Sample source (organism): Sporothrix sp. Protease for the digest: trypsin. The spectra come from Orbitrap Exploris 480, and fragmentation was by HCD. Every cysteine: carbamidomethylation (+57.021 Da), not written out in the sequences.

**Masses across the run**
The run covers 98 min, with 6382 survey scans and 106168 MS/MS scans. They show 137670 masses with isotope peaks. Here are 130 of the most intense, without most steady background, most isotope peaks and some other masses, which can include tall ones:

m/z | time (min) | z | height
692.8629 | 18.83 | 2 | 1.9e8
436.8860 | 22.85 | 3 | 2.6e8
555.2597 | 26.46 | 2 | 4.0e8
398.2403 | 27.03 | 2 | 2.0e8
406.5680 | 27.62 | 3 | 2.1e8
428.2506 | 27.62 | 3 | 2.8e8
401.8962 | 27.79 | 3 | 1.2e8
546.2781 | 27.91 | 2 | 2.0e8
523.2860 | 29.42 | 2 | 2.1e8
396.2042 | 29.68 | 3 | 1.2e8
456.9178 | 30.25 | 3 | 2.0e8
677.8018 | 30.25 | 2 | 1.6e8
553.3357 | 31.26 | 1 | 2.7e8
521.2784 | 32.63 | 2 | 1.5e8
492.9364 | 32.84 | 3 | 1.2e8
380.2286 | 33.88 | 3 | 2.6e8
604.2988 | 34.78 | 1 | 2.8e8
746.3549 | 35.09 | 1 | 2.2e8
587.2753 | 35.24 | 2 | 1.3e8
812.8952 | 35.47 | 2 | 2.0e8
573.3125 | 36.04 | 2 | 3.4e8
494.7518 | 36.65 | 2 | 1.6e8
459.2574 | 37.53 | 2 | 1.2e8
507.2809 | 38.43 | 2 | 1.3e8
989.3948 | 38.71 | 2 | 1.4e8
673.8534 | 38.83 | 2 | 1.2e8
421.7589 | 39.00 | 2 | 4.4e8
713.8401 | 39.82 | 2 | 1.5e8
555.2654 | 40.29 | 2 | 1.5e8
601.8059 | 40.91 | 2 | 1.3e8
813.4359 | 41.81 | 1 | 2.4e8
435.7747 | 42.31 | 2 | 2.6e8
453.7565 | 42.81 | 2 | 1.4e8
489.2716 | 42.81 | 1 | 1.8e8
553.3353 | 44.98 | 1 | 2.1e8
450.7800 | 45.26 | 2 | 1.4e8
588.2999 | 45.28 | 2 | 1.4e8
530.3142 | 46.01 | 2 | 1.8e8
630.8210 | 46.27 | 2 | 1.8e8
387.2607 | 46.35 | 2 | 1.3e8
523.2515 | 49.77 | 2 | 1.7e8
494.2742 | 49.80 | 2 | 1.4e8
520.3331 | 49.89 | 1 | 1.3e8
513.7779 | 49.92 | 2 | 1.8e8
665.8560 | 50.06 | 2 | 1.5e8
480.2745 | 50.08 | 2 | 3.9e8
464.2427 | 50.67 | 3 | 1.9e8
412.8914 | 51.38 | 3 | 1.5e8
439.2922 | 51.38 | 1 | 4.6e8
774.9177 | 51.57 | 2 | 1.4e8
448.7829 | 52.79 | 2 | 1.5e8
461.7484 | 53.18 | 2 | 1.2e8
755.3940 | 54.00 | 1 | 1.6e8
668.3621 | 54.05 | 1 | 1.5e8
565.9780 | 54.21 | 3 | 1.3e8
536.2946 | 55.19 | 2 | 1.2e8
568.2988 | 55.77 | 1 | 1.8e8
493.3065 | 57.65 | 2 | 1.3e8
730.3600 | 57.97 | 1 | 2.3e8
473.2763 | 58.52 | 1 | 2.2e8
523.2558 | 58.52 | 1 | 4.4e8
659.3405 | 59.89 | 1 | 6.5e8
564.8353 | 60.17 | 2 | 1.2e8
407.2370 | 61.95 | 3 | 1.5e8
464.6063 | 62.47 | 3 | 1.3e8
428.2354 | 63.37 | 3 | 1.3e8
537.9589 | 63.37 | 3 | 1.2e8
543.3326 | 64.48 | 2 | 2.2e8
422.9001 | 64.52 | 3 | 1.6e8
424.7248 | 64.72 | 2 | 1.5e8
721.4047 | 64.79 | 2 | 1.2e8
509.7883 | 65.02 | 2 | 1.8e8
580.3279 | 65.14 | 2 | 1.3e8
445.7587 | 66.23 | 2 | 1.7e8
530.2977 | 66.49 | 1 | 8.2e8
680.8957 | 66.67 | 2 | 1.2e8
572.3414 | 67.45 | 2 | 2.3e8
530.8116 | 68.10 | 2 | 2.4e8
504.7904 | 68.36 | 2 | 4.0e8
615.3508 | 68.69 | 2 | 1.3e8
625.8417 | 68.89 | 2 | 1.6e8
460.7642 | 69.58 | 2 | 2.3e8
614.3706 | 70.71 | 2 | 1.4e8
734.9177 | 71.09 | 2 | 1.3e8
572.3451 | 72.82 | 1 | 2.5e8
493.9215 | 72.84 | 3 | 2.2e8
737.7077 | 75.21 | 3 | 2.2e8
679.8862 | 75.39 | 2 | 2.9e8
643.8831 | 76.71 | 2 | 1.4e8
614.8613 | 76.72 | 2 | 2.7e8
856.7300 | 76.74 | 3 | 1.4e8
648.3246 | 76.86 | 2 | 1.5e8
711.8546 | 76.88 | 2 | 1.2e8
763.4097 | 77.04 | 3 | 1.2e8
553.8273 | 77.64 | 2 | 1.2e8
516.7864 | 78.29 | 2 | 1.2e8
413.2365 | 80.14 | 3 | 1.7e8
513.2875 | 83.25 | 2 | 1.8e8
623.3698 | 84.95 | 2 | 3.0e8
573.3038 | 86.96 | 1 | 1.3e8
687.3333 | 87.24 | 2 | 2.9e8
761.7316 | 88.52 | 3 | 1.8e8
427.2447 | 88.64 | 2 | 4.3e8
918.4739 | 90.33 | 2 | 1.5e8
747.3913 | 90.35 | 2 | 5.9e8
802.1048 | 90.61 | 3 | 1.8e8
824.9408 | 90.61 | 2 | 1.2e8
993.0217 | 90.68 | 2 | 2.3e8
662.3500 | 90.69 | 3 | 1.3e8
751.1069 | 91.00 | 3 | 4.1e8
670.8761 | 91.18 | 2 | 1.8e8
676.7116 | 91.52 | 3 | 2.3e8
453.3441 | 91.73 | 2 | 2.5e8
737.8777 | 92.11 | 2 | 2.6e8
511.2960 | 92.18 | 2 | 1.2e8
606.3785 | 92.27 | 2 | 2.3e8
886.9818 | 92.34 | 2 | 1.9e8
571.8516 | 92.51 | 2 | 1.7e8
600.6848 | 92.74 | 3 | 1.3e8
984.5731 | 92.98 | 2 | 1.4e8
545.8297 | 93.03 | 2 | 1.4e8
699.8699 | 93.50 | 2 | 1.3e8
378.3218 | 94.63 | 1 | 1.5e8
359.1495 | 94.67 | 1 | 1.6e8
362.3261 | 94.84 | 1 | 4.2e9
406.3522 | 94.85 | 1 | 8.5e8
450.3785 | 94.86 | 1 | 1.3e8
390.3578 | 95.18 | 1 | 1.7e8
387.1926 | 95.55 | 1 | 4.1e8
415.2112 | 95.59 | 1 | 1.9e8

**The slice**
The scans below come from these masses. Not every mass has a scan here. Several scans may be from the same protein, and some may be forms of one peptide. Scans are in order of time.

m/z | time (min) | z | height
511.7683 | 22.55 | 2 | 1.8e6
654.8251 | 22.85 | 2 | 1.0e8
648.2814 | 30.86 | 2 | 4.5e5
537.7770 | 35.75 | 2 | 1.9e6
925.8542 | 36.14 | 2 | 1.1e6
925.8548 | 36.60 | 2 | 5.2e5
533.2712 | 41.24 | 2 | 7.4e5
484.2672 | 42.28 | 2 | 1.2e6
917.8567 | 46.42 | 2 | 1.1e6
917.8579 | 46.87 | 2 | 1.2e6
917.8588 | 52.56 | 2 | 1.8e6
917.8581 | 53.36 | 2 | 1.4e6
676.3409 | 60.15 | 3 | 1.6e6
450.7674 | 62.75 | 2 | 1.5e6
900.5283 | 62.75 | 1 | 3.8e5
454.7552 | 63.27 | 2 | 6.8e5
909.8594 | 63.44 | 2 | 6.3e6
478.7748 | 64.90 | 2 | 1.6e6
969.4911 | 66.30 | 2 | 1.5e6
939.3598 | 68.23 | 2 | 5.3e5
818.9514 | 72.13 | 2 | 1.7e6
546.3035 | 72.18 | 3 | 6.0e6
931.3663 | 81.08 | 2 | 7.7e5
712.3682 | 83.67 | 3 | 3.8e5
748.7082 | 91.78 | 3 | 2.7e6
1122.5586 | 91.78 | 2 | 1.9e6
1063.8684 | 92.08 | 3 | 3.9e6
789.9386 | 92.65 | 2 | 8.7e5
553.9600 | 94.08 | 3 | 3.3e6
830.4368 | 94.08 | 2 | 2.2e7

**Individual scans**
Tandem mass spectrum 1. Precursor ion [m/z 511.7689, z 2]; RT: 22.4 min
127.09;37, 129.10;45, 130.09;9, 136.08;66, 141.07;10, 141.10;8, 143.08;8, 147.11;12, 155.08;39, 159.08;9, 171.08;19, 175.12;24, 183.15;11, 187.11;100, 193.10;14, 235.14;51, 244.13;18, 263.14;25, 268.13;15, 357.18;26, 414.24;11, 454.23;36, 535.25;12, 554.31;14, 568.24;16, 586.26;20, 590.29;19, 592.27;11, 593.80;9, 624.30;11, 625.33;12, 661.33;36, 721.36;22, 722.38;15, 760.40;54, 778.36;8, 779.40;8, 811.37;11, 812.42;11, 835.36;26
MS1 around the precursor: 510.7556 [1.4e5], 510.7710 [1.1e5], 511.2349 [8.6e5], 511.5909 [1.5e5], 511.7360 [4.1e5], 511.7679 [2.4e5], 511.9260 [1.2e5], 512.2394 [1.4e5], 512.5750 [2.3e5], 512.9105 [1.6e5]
Best candidate: YVVASSSGPR
Match probability: 90%
Interpreted peaks:
m/z 136.08: immonium Y
m/z 175.12: y1
m/z 235.14: a2
m/z 263.14: b2
m/z 590.29: y6
m/z 661.33: y7
m/z 760.40: y8

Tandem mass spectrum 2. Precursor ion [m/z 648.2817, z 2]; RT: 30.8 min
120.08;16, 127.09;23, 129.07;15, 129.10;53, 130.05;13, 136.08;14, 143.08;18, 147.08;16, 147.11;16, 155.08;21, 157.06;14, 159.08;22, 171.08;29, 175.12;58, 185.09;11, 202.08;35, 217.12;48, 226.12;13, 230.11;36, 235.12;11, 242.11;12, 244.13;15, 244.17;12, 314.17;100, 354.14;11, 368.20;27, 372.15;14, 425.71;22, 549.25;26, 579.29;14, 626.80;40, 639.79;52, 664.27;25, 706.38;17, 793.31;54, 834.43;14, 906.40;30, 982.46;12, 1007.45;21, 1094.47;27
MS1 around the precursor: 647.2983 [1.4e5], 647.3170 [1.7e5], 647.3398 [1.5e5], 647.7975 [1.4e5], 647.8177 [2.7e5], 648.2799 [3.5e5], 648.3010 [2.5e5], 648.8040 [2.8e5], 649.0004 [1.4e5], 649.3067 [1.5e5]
Best candidate: SNSTIEDVCDR
Match probability: 99%
Interpreted peaks:
m/z 175.12: y1
m/z 202.08: b2
m/z 549.25: y4
m/z 664.27: y5
m/z 793.31: y6
m/z 906.40: y7
m/z 1007.45: y8
m/z 1094.47: y9

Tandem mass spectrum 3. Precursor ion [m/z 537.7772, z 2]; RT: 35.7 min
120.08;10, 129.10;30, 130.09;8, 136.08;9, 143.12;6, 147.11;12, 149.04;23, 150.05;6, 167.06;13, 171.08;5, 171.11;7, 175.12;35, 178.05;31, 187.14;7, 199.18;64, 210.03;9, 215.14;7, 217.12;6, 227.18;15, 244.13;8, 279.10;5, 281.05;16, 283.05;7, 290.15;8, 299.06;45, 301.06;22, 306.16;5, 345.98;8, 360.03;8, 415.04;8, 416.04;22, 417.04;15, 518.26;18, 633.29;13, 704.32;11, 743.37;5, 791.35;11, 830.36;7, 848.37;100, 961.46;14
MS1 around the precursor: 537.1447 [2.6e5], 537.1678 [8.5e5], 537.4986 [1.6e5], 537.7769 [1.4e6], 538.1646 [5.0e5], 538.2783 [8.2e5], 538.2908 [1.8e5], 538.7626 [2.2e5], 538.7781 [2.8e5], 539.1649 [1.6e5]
Best candidate: LLGSADVEDR
Match probability: 99%
Interpreted peaks:
m/z 143.12: int(LG-CO)
m/z 171.11: int(LG)
m/z 175.12: y1
m/z 199.18: a2
m/z 227.18: b2
m/z 290.15: y2
m/z 518.26: y4
m/z 633.29: y5
m/z 704.32: y6
m/z 791.35: y7
m/z 830.36: y8-H2O
m/z 848.37: y8
m/z 961.46: y9

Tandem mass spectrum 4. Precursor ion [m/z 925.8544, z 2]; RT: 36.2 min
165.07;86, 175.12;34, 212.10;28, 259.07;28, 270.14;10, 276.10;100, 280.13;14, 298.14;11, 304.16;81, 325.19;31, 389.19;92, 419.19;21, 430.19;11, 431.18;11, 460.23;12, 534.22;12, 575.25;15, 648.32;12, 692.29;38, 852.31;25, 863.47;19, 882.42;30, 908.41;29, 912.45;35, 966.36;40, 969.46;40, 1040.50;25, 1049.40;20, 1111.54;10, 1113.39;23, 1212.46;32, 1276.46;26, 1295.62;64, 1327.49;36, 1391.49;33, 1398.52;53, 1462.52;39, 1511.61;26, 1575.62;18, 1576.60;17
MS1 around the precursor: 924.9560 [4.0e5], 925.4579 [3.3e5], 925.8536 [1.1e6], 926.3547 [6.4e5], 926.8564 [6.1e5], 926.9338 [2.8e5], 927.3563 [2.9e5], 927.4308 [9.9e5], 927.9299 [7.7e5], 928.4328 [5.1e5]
Best candidate: M[Oxidation]QLADYM[Oxidation]NCGTDDER
Match probability: 99%
Interpreted peaks:
m/z 175.12: y1
m/z 212.10: b2-CH4SO
m/z 259.07: b2-NH3
m/z 276.10: b2
m/z 304.16: y2
m/z 325.19: b3-CH4SO
m/z 389.19: b3
m/z 419.19: y3
m/z 460.23: b4
m/z 534.22: y4
m/z 575.25: b5
m/z 692.29: y6
m/z 852.31: y7
m/z 966.36: y8
m/z 1049.40: y9-CH4SO
m/z 1113.39: y9
m/z 1212.46: y10-CH4SO
m/z 1276.46: y10
m/z 1327.49: y11-CH4SO
m/z 1391.49: y11
m/z 1398.52: y12-CH4SO
m/z 1462.52: y12
m/z 1511.61: y13-CH4SO
m/z 1575.62: y13

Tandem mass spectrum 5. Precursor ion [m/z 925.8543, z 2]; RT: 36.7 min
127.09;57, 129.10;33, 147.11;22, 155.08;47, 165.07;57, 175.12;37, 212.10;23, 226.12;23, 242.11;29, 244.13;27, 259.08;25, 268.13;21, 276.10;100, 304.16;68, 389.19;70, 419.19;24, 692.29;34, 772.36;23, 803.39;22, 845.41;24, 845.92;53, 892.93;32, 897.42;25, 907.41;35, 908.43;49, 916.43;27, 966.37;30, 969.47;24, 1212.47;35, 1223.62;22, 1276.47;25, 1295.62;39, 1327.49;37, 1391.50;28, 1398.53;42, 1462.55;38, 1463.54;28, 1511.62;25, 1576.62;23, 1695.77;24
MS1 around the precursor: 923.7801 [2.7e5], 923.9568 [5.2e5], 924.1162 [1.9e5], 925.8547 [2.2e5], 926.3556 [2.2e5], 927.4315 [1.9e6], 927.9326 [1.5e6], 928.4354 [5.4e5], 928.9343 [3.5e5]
The same precursor as scan 4. The peaks in common include that scan's b3, y1, y2, y3, y6, y8, y10 and y11.
Best candidate: M[Oxidation]QLADYM[Oxidation]NCGTDDER
Match probability: 99%
Interpreted peaks:
m/z 175.12: y1
m/z 212.10: b2-CH4SO
m/z 259.08: b2-NH3
m/z 276.10: b2
m/z 304.16: y2
m/z 389.19: b3
m/z 419.19: y3
m/z 692.29: y6
m/z 966.37: y8
m/z 1212.47: y10-CH4SO
m/z 1276.47: y10
m/z 1327.49: y11-CH4SO
m/z 1391.50: y11
m/z 1398.53: y12-CH4SO
m/z 1462.55: y12
m/z 1511.62: y13-CH4SO

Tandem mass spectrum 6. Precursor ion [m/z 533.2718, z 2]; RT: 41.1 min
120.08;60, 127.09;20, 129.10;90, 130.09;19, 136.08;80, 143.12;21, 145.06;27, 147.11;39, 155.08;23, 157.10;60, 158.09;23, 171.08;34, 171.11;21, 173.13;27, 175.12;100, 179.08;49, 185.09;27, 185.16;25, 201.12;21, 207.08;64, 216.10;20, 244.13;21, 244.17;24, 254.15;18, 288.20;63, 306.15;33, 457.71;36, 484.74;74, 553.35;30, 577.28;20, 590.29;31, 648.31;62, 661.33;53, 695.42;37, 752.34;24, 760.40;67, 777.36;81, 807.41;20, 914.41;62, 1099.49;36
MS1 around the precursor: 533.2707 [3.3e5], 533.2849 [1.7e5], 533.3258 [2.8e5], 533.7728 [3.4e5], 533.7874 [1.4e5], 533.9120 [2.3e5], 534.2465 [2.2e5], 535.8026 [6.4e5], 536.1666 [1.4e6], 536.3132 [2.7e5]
Against scan 1, this peptide measures about 43.01 Da heavier. Recurring here: scan 1's y1, y6, y7 and y8. Moved by the same mass: that scan's b2 to 306.15.
Best candidate: [Carbamyl]-YVVASSSGPR
Match probability: 90%
Interpreted peaks:
m/z 136.08: immonium Y
m/z 158.09: y1-NH3
m/z 175.12: y1
m/z 179.08: a1
m/z 207.08: b1
m/z 306.15: b2
m/z 590.29: y6
m/z 661.33: y7
m/z 760.40: y8

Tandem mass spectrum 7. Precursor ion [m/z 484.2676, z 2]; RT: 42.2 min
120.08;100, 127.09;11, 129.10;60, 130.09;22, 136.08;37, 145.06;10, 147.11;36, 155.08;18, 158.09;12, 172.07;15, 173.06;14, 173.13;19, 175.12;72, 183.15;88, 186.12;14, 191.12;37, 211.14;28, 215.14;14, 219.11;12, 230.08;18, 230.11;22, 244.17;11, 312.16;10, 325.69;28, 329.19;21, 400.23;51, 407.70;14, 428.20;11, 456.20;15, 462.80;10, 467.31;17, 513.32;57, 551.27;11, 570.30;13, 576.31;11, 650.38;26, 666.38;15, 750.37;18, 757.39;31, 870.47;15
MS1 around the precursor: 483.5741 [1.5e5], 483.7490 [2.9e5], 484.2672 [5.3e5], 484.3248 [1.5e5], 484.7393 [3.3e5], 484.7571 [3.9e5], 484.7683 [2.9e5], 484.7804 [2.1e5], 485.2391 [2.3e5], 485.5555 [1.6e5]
Best candidate: PIYFQTAK
Match probability: 98%
Interpreted peaks:
m/z 120.08: immonium F
m/z 129.10: y1-H2O
m/z 130.09: y1-NH3
m/z 136.08: immonium Y
m/z 147.11: y1
m/z 183.15: a2
m/z 211.14: b2
m/z 576.31: y5-H2O
m/z 757.39: y6
m/z 870.47: y7

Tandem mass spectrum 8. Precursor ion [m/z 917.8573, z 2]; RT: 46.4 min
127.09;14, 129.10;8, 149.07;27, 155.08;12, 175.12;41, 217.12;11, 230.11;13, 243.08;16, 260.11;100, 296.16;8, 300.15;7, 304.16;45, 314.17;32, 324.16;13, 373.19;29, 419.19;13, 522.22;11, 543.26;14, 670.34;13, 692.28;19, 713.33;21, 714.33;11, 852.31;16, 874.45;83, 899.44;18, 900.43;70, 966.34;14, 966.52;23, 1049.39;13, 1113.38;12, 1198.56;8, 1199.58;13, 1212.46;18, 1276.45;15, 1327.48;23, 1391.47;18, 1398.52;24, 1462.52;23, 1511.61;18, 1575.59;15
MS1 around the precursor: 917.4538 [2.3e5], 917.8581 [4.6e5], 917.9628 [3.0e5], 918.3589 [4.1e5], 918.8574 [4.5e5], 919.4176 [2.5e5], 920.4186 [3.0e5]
Relative to scan 5, the neutral mass is about 15.99 Da lighter. Recurring here: scan 5's y1, y2, y3, y6, y10, y11 and y12. Moved by the same mass: that scan's b2 to 260.11, b3 to 373.19.
Best candidate: MQLADYM[Oxidation]NCGTDDER
Match probability: 99%
Interpreted peaks:
m/z 175.12: y1
m/z 243.08: b2-NH3
m/z 260.11: b2
m/z 300.15: int(LAD)
m/z 304.16: y2
m/z 373.19: b3
m/z 419.19: y3
m/z 692.28: y6
m/z 852.31: y7
m/z 966.34: y8
m/z 1049.39: y9-CH4SO
m/z 1113.38: y9
m/z 1212.46: y10-CH4SO
m/z 1276.45: y10
m/z 1327.48: y11-CH4SO
m/z 1391.47: y11
m/z 1398.52: b12-H2O
m/z 1462.52: y12
m/z 1511.61: y13-CH4SO
m/z 1575.59: y13

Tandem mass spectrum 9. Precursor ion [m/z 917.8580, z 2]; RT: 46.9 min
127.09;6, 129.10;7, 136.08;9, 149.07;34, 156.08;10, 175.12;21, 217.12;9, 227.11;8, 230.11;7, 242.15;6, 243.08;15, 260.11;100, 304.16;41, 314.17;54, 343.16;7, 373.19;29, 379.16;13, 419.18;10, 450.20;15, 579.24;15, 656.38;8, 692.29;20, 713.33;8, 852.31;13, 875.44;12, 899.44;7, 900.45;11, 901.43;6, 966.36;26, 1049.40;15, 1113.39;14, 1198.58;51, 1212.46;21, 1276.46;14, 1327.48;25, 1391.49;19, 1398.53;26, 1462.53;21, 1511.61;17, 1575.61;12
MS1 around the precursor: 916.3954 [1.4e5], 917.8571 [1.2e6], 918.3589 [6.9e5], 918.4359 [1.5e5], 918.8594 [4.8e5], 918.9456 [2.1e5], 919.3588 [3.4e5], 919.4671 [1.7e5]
Same precursor as scan 8. The peaks in common include that scan's y6, y7, y8, y9, y10, y11, y12 and y13.
Best candidate: MQLADYM[Oxidation]NCGTDDER
Match probability: 99%
Interpreted peaks:
m/z 136.08: immonium Y
m/z 175.12: y1
m/z 242.15: int(QL)
m/z 243.08: b2-NH3
m/z 260.11: b2
m/z 304.16: y2
m/z 373.19: b3
m/z 692.29: y6
m/z 852.31: y7
m/z 966.36: y8
m/z 1049.40: y9-CH4SO
m/z 1113.39: y9
m/z 1212.46: y10-CH4SO
m/z 1276.46: y10
m/z 1327.48: y11-CH4SO
m/z 1391.49: y11
m/z 1398.53: y12-CH4SO
m/z 1462.53: y12
m/z 1511.61: y13-CH4SO
m/z 1575.61: y13

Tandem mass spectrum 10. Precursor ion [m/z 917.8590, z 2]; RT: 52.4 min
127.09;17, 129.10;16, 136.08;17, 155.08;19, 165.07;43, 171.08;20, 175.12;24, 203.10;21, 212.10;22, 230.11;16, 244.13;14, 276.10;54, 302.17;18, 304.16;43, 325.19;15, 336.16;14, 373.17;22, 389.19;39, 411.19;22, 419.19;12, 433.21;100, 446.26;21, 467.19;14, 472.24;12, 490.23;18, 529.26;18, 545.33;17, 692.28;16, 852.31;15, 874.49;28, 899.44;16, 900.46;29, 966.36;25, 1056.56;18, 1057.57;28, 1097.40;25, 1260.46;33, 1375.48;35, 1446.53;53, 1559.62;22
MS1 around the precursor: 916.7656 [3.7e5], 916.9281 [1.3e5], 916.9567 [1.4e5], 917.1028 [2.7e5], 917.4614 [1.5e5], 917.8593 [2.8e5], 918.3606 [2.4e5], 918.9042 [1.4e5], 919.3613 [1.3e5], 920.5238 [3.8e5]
Same precursor as scan 9, but 6 min later. A modification may sit on another residue here, which would move the fragments between the two sites. The peaks in common include scan 9's y1, y2, y6, y7 and y8.
Best candidate: M[Oxidation]QLADYMNCGTDDER
Match probability: 99%
Interpreted peaks:
m/z 136.08: immonium Y
m/z 175.12: y1
m/z 212.10: b2-CH4SO
m/z 276.10: b2
m/z 304.16: y2
m/z 325.19: b3-CH4SO
m/z 389.19: b3
m/z 419.19: y3
m/z 692.28: y6
m/z 852.31: y7
m/z 966.36: y8
m/z 1097.40: y9
m/z 1260.46: y10
m/z 1375.48: y11
m/z 1446.53: y12
m/z 1559.62: y13

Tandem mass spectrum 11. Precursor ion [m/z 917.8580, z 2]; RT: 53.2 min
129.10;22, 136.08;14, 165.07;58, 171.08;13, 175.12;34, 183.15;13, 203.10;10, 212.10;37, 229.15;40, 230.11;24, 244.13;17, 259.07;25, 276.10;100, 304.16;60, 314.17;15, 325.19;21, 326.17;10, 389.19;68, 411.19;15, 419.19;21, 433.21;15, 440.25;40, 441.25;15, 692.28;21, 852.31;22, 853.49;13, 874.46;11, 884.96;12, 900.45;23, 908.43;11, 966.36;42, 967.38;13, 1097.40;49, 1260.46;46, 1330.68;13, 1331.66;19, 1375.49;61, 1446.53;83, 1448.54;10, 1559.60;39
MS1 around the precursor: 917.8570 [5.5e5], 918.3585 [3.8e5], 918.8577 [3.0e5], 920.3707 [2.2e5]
Same precursor as scan 9, but 6 min later. A modification may sit on another residue here, which would move the fragments between the two sites. The peaks in common include scan 9's y1, y2, y6, y7 and y8.
Best candidate: M[Oxidation]QLADYMNCGTDDER
Match probability: 99%
Interpreted peaks:
m/z 136.08: immonium Y
m/z 175.12: y1
m/z 212.10: b2-CH4SO
m/z 259.07: b2-NH3
m/z 276.10: b2
m/z 304.16: y2
m/z 325.19: b3-CH4SO
m/z 389.19: b3
m/z 419.19: y3
m/z 692.28: y6
m/z 852.31: y7
m/z 966.36: y8
m/z 1097.40: y9
m/z 1260.46: y10
m/z 1375.49: y11
m/z 1446.53: y12
m/z 1559.60: y13

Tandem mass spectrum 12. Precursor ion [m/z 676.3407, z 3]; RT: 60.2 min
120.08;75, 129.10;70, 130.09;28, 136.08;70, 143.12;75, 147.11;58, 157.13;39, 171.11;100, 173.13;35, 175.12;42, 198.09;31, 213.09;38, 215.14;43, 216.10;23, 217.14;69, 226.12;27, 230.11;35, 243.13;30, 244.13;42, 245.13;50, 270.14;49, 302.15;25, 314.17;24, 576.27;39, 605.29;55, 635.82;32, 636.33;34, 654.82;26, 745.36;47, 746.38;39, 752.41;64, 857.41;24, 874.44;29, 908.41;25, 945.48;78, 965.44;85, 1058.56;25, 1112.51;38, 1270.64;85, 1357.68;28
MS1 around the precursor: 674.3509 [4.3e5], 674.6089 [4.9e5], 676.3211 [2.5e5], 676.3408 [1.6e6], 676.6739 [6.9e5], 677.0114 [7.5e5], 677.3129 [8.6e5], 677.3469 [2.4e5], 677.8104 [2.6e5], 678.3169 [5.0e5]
Best candidate: VAIEEQSPDIAQGLHYEK
Match probability: 99%
Interpreted peaks:
m/z 129.10: y1-H2O
m/z 130.09: y1-NH3
m/z 136.08: immonium Y
m/z 143.12: a2
m/z 147.11: y1
m/z 171.11: b2
m/z 314.17: int(AIE)
m/z 576.27: y4
m/z 635.82: y11(2+)
m/z 746.38: y6
m/z 857.41: y7-NH3
m/z 874.44: y7
m/z 945.48: y8
m/z 1058.56: y9
m/z 1270.64: y11
m/z 1357.68: y12

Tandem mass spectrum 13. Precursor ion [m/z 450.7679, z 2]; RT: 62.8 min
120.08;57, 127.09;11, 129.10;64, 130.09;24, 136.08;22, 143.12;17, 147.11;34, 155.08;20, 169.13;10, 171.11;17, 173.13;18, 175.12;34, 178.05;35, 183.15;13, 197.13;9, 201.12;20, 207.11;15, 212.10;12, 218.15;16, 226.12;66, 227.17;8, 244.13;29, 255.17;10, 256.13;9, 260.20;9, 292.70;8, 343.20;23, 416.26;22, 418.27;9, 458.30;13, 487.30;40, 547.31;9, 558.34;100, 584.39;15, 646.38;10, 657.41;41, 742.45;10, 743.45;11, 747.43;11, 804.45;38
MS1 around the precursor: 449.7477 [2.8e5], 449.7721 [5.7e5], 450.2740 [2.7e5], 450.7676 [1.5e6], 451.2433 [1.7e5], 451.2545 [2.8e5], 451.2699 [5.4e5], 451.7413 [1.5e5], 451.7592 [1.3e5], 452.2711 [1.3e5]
Best candidate: [Carbamyl]-SLVAAGLAR
Match probability: 90%
Interpreted peaks:
m/z 175.12: y1
m/z 226.12: b2-H2O
m/z 244.13: b2
m/z 343.20: b3
m/z 416.26: y4
m/z 487.30: y5
m/z 558.34: y6
m/z 657.41: y7

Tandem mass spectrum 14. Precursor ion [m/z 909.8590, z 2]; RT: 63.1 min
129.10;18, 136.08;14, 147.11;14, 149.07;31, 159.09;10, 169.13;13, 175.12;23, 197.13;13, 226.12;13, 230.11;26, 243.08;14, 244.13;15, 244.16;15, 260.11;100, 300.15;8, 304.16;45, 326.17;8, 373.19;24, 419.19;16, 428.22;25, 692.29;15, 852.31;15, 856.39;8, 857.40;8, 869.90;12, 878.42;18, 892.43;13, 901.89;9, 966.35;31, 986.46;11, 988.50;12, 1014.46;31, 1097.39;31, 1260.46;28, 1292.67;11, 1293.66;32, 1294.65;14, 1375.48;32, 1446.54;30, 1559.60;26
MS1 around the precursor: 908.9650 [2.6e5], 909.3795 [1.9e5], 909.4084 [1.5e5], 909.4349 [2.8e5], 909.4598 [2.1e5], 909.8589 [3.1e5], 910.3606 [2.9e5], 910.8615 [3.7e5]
Compared with scan 8, the neutral mass is about 16.00 Da lighter. Recurring here: that scan's b2, b3, y1, y2, y3, y6, y7 and y8. Moved by the same mass: scan 8's y9 to 1097.39, y10 to 1260.46, y11 to 1375.48, y12 to 1446.54, y13 to 1559.60.
Best candidate: MQLADYMNCGTDDER
Match probability: 99%
Interpreted peaks:
m/z 136.08: immonium Y
m/z 175.12: y1
m/z 243.08: b2-NH3
m/z 260.11: b2
m/z 300.15: int(LAD)
m/z 304.16: y2
m/z 373.19: b3
m/z 419.19: y3
m/z 428.22: int(QLAD)
m/z 692.29: y6
m/z 852.31: y7
m/z 966.35: y8
m/z 1097.39: y9
m/z 1260.46: y10
m/z 1375.48: y11
m/z 1446.54: y12
m/z 1559.60: y13

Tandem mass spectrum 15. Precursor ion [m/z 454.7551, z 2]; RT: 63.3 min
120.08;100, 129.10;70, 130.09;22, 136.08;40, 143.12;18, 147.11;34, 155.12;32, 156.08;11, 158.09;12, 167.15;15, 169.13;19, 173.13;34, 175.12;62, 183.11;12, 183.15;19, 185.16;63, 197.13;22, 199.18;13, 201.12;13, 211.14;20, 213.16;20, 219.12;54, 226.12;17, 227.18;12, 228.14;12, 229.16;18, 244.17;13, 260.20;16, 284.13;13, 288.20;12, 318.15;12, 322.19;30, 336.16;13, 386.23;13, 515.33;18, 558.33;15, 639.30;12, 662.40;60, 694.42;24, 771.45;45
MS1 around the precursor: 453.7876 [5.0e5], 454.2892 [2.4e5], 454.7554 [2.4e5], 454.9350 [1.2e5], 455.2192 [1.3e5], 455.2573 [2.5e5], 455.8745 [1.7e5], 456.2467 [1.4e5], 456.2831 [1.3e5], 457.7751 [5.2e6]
Best candidate: M[Oxidation]VFNILR
Match probability: 99%
Interpreted peaks:
m/z 120.08: immonium F
m/z 158.09: y1-NH3
m/z 175.12: y1
m/z 183.11: b2-CH4SO
m/z 219.12: a2
m/z 288.20: y2
m/z 515.33: y4
m/z 662.40: y5

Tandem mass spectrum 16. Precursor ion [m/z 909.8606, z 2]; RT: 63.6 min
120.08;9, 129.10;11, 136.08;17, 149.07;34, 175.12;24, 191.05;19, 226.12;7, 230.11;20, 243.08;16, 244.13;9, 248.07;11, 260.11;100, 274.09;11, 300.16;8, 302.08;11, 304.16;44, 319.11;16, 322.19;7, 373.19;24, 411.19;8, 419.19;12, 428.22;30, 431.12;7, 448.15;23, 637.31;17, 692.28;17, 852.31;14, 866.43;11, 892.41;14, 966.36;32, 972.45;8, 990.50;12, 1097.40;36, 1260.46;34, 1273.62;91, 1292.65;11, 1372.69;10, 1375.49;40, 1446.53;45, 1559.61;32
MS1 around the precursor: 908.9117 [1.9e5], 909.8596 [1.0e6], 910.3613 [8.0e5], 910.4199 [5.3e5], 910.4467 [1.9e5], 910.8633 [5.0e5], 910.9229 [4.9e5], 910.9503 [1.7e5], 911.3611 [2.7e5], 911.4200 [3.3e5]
The same precursor as scan 14. Shared peaks include scan 14's y6, y7, y8, y9, y10, y11, y12 and y13.
Best candidate: MQLADYMNCGTDDER
Match probability: 99%
Interpreted peaks:
m/z 136.08: immonium Y
m/z 175.12: y1
m/z 243.08: b2-NH3
m/z 260.11: b2
m/z 300.16: int(LAD)
m/z 304.16: y2
m/z 319.11: int(CGT)
m/z 373.19: b3
m/z 419.19: y3
m/z 428.22: int(QLAD)
m/z 692.28: y6
m/z 852.31: y7
m/z 966.36: y8
m/z 1097.40: y9
m/z 1260.46: y10
m/z 1375.49: y11
m/z 1446.53: y12
m/z 1559.61: y13

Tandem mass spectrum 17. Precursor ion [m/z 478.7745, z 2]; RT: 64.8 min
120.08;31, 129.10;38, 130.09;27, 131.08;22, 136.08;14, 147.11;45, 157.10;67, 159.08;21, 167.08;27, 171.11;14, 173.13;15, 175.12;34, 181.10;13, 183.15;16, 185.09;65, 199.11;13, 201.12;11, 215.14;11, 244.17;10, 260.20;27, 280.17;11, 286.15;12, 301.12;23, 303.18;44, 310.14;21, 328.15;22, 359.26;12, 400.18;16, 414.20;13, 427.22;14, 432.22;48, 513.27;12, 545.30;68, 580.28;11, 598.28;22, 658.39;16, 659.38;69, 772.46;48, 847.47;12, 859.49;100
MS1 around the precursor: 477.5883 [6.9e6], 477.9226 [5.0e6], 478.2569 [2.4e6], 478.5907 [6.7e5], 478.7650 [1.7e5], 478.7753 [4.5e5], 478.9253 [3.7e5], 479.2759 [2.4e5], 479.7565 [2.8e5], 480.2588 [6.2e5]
Best candidate: [Acetyl]-KDNTVPLK
Match probability: 65%
Not ruled out: PSLAVWQR (prob. 10%); K[Acetyl]DNTVPLK (prob. 5%); something else (prob. 20%)
Interpreted peaks (best match):
m/z 129.10: y1-H2O
m/z 130.09: y1-NH3
m/z 147.11: y1
m/z 171.11: b1
m/z 260.20: y2
m/z 400.18: b3

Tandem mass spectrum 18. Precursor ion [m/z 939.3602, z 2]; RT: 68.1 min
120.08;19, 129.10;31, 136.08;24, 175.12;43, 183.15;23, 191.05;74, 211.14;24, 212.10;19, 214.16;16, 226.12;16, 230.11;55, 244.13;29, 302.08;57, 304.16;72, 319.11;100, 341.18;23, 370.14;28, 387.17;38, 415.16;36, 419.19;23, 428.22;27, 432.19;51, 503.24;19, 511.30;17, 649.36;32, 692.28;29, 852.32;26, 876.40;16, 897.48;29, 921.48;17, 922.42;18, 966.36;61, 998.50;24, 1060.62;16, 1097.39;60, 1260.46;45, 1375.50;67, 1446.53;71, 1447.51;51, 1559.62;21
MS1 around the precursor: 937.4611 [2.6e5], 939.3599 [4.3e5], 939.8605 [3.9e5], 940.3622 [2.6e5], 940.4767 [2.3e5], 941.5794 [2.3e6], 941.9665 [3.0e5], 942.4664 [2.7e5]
Compared with scan 4, the neutral mass is about 27.01 Da heavier. The peaks in common include that scan's y1, y2, y3, y6, y7 and y8.
Best candidate: [Carbamyl]-M[Oxidation]QLADYMNCGTDDER
Match probability: 90%
Interpreted peaks:
m/z 136.08: immonium Y
m/z 175.12: y1
m/z 191.05: b1
m/z 302.08: b2-NH3
m/z 304.16: y2
m/z 319.11: b2
m/z 415.16: b3-NH3
m/z 419.19: y3
m/z 428.22: int(QLAD)
m/z 432.19: b3
m/z 503.24: b4
m/z 692.28: y6
m/z 852.32: y7
m/z 966.36: y8
m/z 1097.39: y9
m/z 1260.46: y10
m/z 1375.50: y11
m/z 1446.53: y12
m/z 1559.62: y13

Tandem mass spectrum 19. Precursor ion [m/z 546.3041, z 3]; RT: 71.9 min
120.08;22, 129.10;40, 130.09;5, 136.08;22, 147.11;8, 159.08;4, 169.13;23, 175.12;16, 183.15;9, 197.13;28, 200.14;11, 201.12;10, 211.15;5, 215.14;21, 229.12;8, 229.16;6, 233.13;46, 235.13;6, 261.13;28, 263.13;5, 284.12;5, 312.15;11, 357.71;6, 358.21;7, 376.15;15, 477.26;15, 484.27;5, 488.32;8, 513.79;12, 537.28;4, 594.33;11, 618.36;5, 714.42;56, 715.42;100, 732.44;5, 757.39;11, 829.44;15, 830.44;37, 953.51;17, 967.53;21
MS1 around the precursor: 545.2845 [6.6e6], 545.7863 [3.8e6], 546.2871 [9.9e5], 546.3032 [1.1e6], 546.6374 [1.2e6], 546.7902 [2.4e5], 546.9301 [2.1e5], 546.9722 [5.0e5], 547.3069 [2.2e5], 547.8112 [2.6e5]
Best candidate: ELDLAKPIYFQTAK
Match probability: 90%
Interpreted peaks:
m/z 120.08: immonium F
m/z 129.10: y1-H2O
m/z 130.09: y1-NH3
m/z 136.08: immonium Y
m/z 147.11: y1
m/z 200.14: y2-H2O
m/z 201.12: y2-NH3
m/z 215.14: a2
m/z 484.27: y8(2+)
m/z 513.79: b9-NH3(2+)
m/z 594.33: y5
m/z 757.39: y6
m/z 967.53: y8

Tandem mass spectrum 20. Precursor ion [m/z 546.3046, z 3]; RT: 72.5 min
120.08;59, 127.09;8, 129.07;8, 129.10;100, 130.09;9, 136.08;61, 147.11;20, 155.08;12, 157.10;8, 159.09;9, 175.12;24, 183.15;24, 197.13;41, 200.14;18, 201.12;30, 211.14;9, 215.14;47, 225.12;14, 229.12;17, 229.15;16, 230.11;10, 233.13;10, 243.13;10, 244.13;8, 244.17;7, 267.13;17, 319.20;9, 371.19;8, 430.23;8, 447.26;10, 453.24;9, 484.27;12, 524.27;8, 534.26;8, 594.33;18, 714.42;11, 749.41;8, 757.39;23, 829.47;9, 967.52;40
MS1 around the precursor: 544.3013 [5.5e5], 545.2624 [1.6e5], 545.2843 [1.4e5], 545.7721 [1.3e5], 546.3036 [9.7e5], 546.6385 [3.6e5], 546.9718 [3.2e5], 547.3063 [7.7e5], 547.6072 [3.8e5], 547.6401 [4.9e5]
The same precursor as scan 19. Recurring here: scan 19's y1, y5, y6, y8 and y8(2+).
Best candidate: ELDLAKPIYFQTAK
Match probability: 99%
Interpreted peaks:
m/z 120.08: immonium F
m/z 129.10: y1-H2O
m/z 130.09: y1-NH3
m/z 136.08: immonium Y
m/z 147.11: y1
m/z 183.15: int(PI-CO)
m/z 200.14: y2-H2O
m/z 201.12: y2-NH3
m/z 211.14: int(PI)
m/z 215.14: a2
m/z 225.12: b2-H2O
m/z 229.12: int(LD)
m/z 230.11: int(QT)
m/z 243.13: b2
m/z 319.20: y3
m/z 430.23: y4-NH3
m/z 447.26: y4
m/z 453.24: b4-H2O
m/z 484.27: y8(2+)
m/z 524.27: b5-H2O
m/z 594.33: y5
m/z 749.41: b7-H2O
m/z 757.39: y6
m/z 967.52: y8

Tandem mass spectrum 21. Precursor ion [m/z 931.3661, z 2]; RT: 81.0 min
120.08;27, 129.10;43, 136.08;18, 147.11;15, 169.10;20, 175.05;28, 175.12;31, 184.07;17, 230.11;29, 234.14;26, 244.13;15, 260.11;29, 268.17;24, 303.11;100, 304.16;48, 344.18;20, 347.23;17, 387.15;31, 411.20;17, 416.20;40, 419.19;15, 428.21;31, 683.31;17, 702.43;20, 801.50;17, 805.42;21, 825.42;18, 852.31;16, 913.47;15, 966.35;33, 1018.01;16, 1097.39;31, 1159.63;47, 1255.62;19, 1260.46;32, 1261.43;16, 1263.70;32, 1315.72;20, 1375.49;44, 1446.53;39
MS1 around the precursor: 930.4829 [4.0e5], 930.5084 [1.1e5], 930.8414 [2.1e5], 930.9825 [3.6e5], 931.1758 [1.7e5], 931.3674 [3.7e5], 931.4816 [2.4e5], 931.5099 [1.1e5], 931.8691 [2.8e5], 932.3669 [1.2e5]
Against scan 18, this peptide measures about 15.99 Da lighter. The peaks in common include that scan's y2, y3, y7, y8, y9, y10, y11 and y12. Shifted by that mass: scan 18's b1 to 175.05, b2 to 303.11, b3 to 416.20.
Best candidate: [Carbamyl]-MQLADYMNCGTDDER
Match probability: 90%
Interpreted peaks:
m/z 136.08: immonium Y
m/z 175.05: b1
m/z 175.12: y1
m/z 303.11: b2
m/z 304.16: y2
m/z 416.20: b3
m/z 419.19: y3
m/z 428.21: int(QLAD)
m/z 852.31: y7
m/z 966.35: y8
m/z 1097.39: y9
m/z 1260.46: y10
m/z 1375.49: y11
m/z 1446.53: y12

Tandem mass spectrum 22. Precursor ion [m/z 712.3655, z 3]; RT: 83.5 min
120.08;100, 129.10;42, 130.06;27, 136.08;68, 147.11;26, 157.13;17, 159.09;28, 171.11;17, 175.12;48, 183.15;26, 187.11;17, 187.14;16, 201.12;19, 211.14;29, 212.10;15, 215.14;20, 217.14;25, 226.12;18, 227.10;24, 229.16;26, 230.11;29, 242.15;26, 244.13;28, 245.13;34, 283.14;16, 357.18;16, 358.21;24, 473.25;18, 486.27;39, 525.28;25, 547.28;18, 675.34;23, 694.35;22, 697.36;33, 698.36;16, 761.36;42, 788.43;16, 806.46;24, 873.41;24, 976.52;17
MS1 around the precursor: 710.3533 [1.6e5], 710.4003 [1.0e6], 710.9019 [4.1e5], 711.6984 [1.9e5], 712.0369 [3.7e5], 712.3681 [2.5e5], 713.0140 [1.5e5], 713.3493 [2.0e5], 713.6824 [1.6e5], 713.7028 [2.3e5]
Best candidate: FPDMTLPAPWTAPLAPGSHK via the M+1 peak
Match probability: 50%
Not ruled out: something else (prob. 50%)
Interpreted peaks:
m/z 120.08: immonium F
m/z 129.10: y1-H2O
m/z 147.11: y1
m/z 159.09: immonium W
m/z 217.14: a2
m/z 226.12: int(APG)
m/z 245.13: b2
m/z 525.28: y5
m/z 788.43: y8-H2O
m/z 806.46: y8
m/z 873.41: b8

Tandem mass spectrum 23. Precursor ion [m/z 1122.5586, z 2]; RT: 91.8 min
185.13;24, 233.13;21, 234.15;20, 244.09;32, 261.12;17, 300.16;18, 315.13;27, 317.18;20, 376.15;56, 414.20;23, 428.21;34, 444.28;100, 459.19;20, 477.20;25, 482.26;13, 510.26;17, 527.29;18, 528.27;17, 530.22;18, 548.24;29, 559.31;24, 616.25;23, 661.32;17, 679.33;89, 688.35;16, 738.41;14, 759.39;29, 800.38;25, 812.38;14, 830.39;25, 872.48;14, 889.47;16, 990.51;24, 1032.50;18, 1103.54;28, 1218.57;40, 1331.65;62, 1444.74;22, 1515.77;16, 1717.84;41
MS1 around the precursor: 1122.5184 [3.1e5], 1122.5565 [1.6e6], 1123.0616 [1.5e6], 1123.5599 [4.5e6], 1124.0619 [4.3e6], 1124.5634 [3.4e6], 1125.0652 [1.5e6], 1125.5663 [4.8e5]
Best candidate: IADQVSDAILDACLAEDPLSK
Match probability: 99%
Interpreted peaks:
m/z 185.13: b2
m/z 234.15: y2
m/z 244.09: int(DQ)
m/z 300.16: b3
m/z 315.13: int(ADQ)
m/z 414.20: int(ADQV)
m/z 428.21: b4
m/z 444.28: y4
m/z 510.26: b5-NH3
m/z 527.29: b5
m/z 559.31: y5
m/z 688.35: y6
m/z 759.39: y7
m/z 800.38: b8
m/z 872.48: y8
m/z 1032.50: y9
m/z 1103.54: y10
m/z 1218.57: y11
m/z 1331.65: y12
m/z 1444.74: y13
m/z 1515.77: y14
m/z 1717.84: y16

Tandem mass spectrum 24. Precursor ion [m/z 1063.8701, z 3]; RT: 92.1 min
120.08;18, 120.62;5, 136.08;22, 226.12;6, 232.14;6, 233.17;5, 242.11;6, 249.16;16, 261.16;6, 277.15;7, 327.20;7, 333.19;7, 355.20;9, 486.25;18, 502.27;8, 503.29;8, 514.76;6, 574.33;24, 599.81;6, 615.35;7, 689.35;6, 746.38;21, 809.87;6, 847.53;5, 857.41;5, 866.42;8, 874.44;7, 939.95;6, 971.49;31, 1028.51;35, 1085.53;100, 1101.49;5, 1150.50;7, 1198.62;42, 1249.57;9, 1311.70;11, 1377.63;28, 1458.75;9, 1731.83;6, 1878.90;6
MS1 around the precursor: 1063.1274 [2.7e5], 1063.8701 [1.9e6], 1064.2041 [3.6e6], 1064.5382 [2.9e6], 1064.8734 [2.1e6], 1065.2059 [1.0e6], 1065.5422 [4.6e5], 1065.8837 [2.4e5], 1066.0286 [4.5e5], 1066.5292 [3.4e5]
Best candidate: YLDDDTIYHIQPSGLFIIGGPQGDAGLTGR
Match probability: 99%
Interpreted peaks:
m/z 120.08: immonium F
m/z 136.08: immonium Y
m/z 226.12: int(QP)
m/z 232.14: y2
m/z 233.17: int(LF-CO)
m/z 242.11: int(PSG)
m/z 249.16: a2
m/z 261.16: int(LF)
m/z 277.15: b2
m/z 333.19: y3
m/z 355.20: int(PSGL)
m/z 486.25: y10(2+)
m/z 502.27: int(PSGLF)
m/z 503.29: y5
m/z 514.76: y11(2+)
m/z 574.33: y6
m/z 599.81: y13(2+)
m/z 615.35: int(PSGLFI)
m/z 689.35: y7
m/z 746.38: y8
m/z 809.87: b14(2+)
m/z 857.41: y9-NH3
m/z 866.42: b15(2+)
m/z 874.44: y9
m/z 939.95: b16(2+)
m/z 971.49: y10
m/z 1028.51: y11
m/z 1085.53: y12
m/z 1198.62: y13
m/z 1249.57: b10
m/z 1311.70: y14
m/z 1377.63: b11
m/z 1731.83: b15
m/z 1878.90: b16

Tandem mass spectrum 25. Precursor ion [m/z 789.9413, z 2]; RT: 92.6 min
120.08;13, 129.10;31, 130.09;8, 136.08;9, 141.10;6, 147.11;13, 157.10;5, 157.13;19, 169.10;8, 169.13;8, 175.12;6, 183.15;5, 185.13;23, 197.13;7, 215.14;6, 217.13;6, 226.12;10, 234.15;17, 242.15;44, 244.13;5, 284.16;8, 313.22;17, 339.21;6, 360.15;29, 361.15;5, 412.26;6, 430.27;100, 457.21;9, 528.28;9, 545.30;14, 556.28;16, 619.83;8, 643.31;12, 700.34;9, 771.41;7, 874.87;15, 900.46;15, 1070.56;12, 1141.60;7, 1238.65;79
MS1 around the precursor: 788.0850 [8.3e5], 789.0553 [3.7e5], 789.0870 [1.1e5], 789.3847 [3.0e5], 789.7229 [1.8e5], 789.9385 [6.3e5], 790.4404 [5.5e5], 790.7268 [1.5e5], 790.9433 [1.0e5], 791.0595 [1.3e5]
Best candidate: AIGVPAGLSISFFSGR
Match probability: 90%
Interpreted peaks:
m/z 120.08: immonium F
m/z 157.13: a2
m/z 175.12: y1
m/z 185.13: b2
m/z 226.12: int(PAG)
m/z 242.15: b3
m/z 339.21: int(PAGL)
m/z 619.83: y12(2+)
m/z 700.34: y6
m/z 900.46: y8
m/z 1070.56: y10
m/z 1141.60: y11
m/z 1238.65: y12

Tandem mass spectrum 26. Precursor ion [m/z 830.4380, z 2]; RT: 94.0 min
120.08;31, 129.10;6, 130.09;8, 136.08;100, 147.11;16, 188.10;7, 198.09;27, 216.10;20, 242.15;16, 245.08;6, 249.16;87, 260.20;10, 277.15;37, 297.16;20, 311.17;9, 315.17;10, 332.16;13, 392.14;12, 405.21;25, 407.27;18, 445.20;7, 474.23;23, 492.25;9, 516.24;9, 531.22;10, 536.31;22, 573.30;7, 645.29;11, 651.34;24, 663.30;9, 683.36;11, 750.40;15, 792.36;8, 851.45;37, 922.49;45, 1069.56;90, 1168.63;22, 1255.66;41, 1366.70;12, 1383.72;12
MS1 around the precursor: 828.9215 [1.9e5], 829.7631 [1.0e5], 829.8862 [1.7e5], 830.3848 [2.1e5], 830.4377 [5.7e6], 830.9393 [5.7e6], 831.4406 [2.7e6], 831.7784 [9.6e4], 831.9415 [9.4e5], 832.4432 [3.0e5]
Best candidate: YLQSVFATIDEFVK
Match probability: 99%
Interpreted peaks:
m/z 120.08: immonium F
m/z 129.10: y1-H2O
m/z 130.09: y1-NH3
m/z 136.08: immonium Y
m/z 147.11: y1
m/z 188.10: int(QS-CO)
m/z 198.09: int(QS-H2O)
m/z 216.10: int(QS)
m/z 242.15: int(LQ)
m/z 245.08: int(DE)
m/z 249.16: a2
m/z 277.15: b2
m/z 297.16: int(QSV-H2O)
m/z 315.17: int(QSV)
m/z 392.14: int(DEF)
m/z 405.21: b3
m/z 474.23: b4-H2O
m/z 492.25: b4
m/z 573.30: b5-H2O
m/z 683.36: y12-H2O(2+)
m/z 750.40: y6
m/z 851.45: y7
m/z 922.49: y8
m/z 1069.56: y9
m/z 1168.63: y10
m/z 1255.66: y11
m/z 1366.70: y12-NH3
m/z 1383.72: y12

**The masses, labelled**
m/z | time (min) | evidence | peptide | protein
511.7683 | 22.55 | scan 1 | YVVASSSGPR | RIM1
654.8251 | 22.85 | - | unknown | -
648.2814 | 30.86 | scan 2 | SNSTIEDVCDR | RBG2
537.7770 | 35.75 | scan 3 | LLGSADVEDR | POL5
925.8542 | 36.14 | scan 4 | M[Oxidation]QLADYM[Oxidation]NCGTDDER | GAS5
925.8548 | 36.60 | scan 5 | M[Oxidation]QLADYM[Oxidation]NCGTDDER | GAS5
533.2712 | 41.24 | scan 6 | [Carbamyl]-YVVASSSGPR | RIM1
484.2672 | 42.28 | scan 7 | PIYFQTAK | SAM2
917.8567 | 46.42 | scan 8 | MQLADYM[Oxidation]NCGTDDER | GAS5
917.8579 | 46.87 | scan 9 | MQLADYM[Oxidation]NCGTDDER | GAS5
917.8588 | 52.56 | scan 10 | M[Oxidation]QLADYMNCGTDDER | GAS5
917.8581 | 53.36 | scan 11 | M[Oxidation]QLADYMNCGTDDER | GAS5
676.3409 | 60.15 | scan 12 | VAIEEQSPDIAQGLHYEK | SAM2
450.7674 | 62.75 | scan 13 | [Carbamyl]-SLVAAGLAR | SAM2
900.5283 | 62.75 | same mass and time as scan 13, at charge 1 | [Carbamyl]-SLVAAGLAR | SAM2
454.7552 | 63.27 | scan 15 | M[Oxidation]VFNILR | RBG2
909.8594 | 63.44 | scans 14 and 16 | MQLADYMNCGTDDER | GAS5
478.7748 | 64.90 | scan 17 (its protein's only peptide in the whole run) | [Acetyl]-KDNTVPLK (uncertain) | birA of Escherichia coli, a contaminant, if the peptide is right (rests on one peptide)
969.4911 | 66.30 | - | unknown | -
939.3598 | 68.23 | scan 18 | [Carbamyl]-M[Oxidation]QLADYMNCGTDDER | GAS5
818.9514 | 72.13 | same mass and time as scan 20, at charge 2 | ELDLAKPIYFQTAK | SAM2
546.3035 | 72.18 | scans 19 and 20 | ELDLAKPIYFQTAK | SAM2
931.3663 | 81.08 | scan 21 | [Carbamyl]-MQLADYMNCGTDDER | GAS5
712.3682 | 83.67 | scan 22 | FPDMTLPAPWTAPLAPGSHK via the M+1 peak (only a guess) | POL5, if the peptide is right
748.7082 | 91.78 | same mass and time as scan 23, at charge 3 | IADQVSDAILDACLAEDPLSK | SAM2
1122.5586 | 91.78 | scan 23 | IADQVSDAILDACLAEDPLSK | SAM2
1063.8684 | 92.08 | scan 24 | YLDDDTIYHIQPSGLFIIGGPQGDAGLTGR | a variant or close relative of SAM2
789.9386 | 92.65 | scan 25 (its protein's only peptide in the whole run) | AIGVPAGLSISFFSGR | alanine--glyoxylate transaminase (A0ABP0C9U6) (rests on one peptide)
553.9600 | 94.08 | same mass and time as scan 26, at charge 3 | YLQSVFATIDEFVK | GAS5
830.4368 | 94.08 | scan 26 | YLQSVFATIDEFVK | GAS5

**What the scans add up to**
- Scans 2 and 15: 2 peptides of Ribosome-interacting GTPase 2 (RBG2, A0ABP0BRA2, Sporothrix eucalyptigena). These scans cover residues 204-210 and 315-325 of its 371 residues.
- Scans 4, 5, 8, 9, 10, 11, 14, 16, 18, 21 and 26: 2 peptides of 1,3-beta-glucanosyltransferase (GAS5, A0ABP0BGY6, Sporothrix eucalyptigena). These scans cover residues 142-155 and 215-229 of its 450 residues.
- Scans 7, 12, 13, 19, 20, 23 and 24: 6 peptides of S-adenosylmethionine synthase (SAM2, A0ABP0BT78, Sporothrix eucalyptigena) or of its close relatives.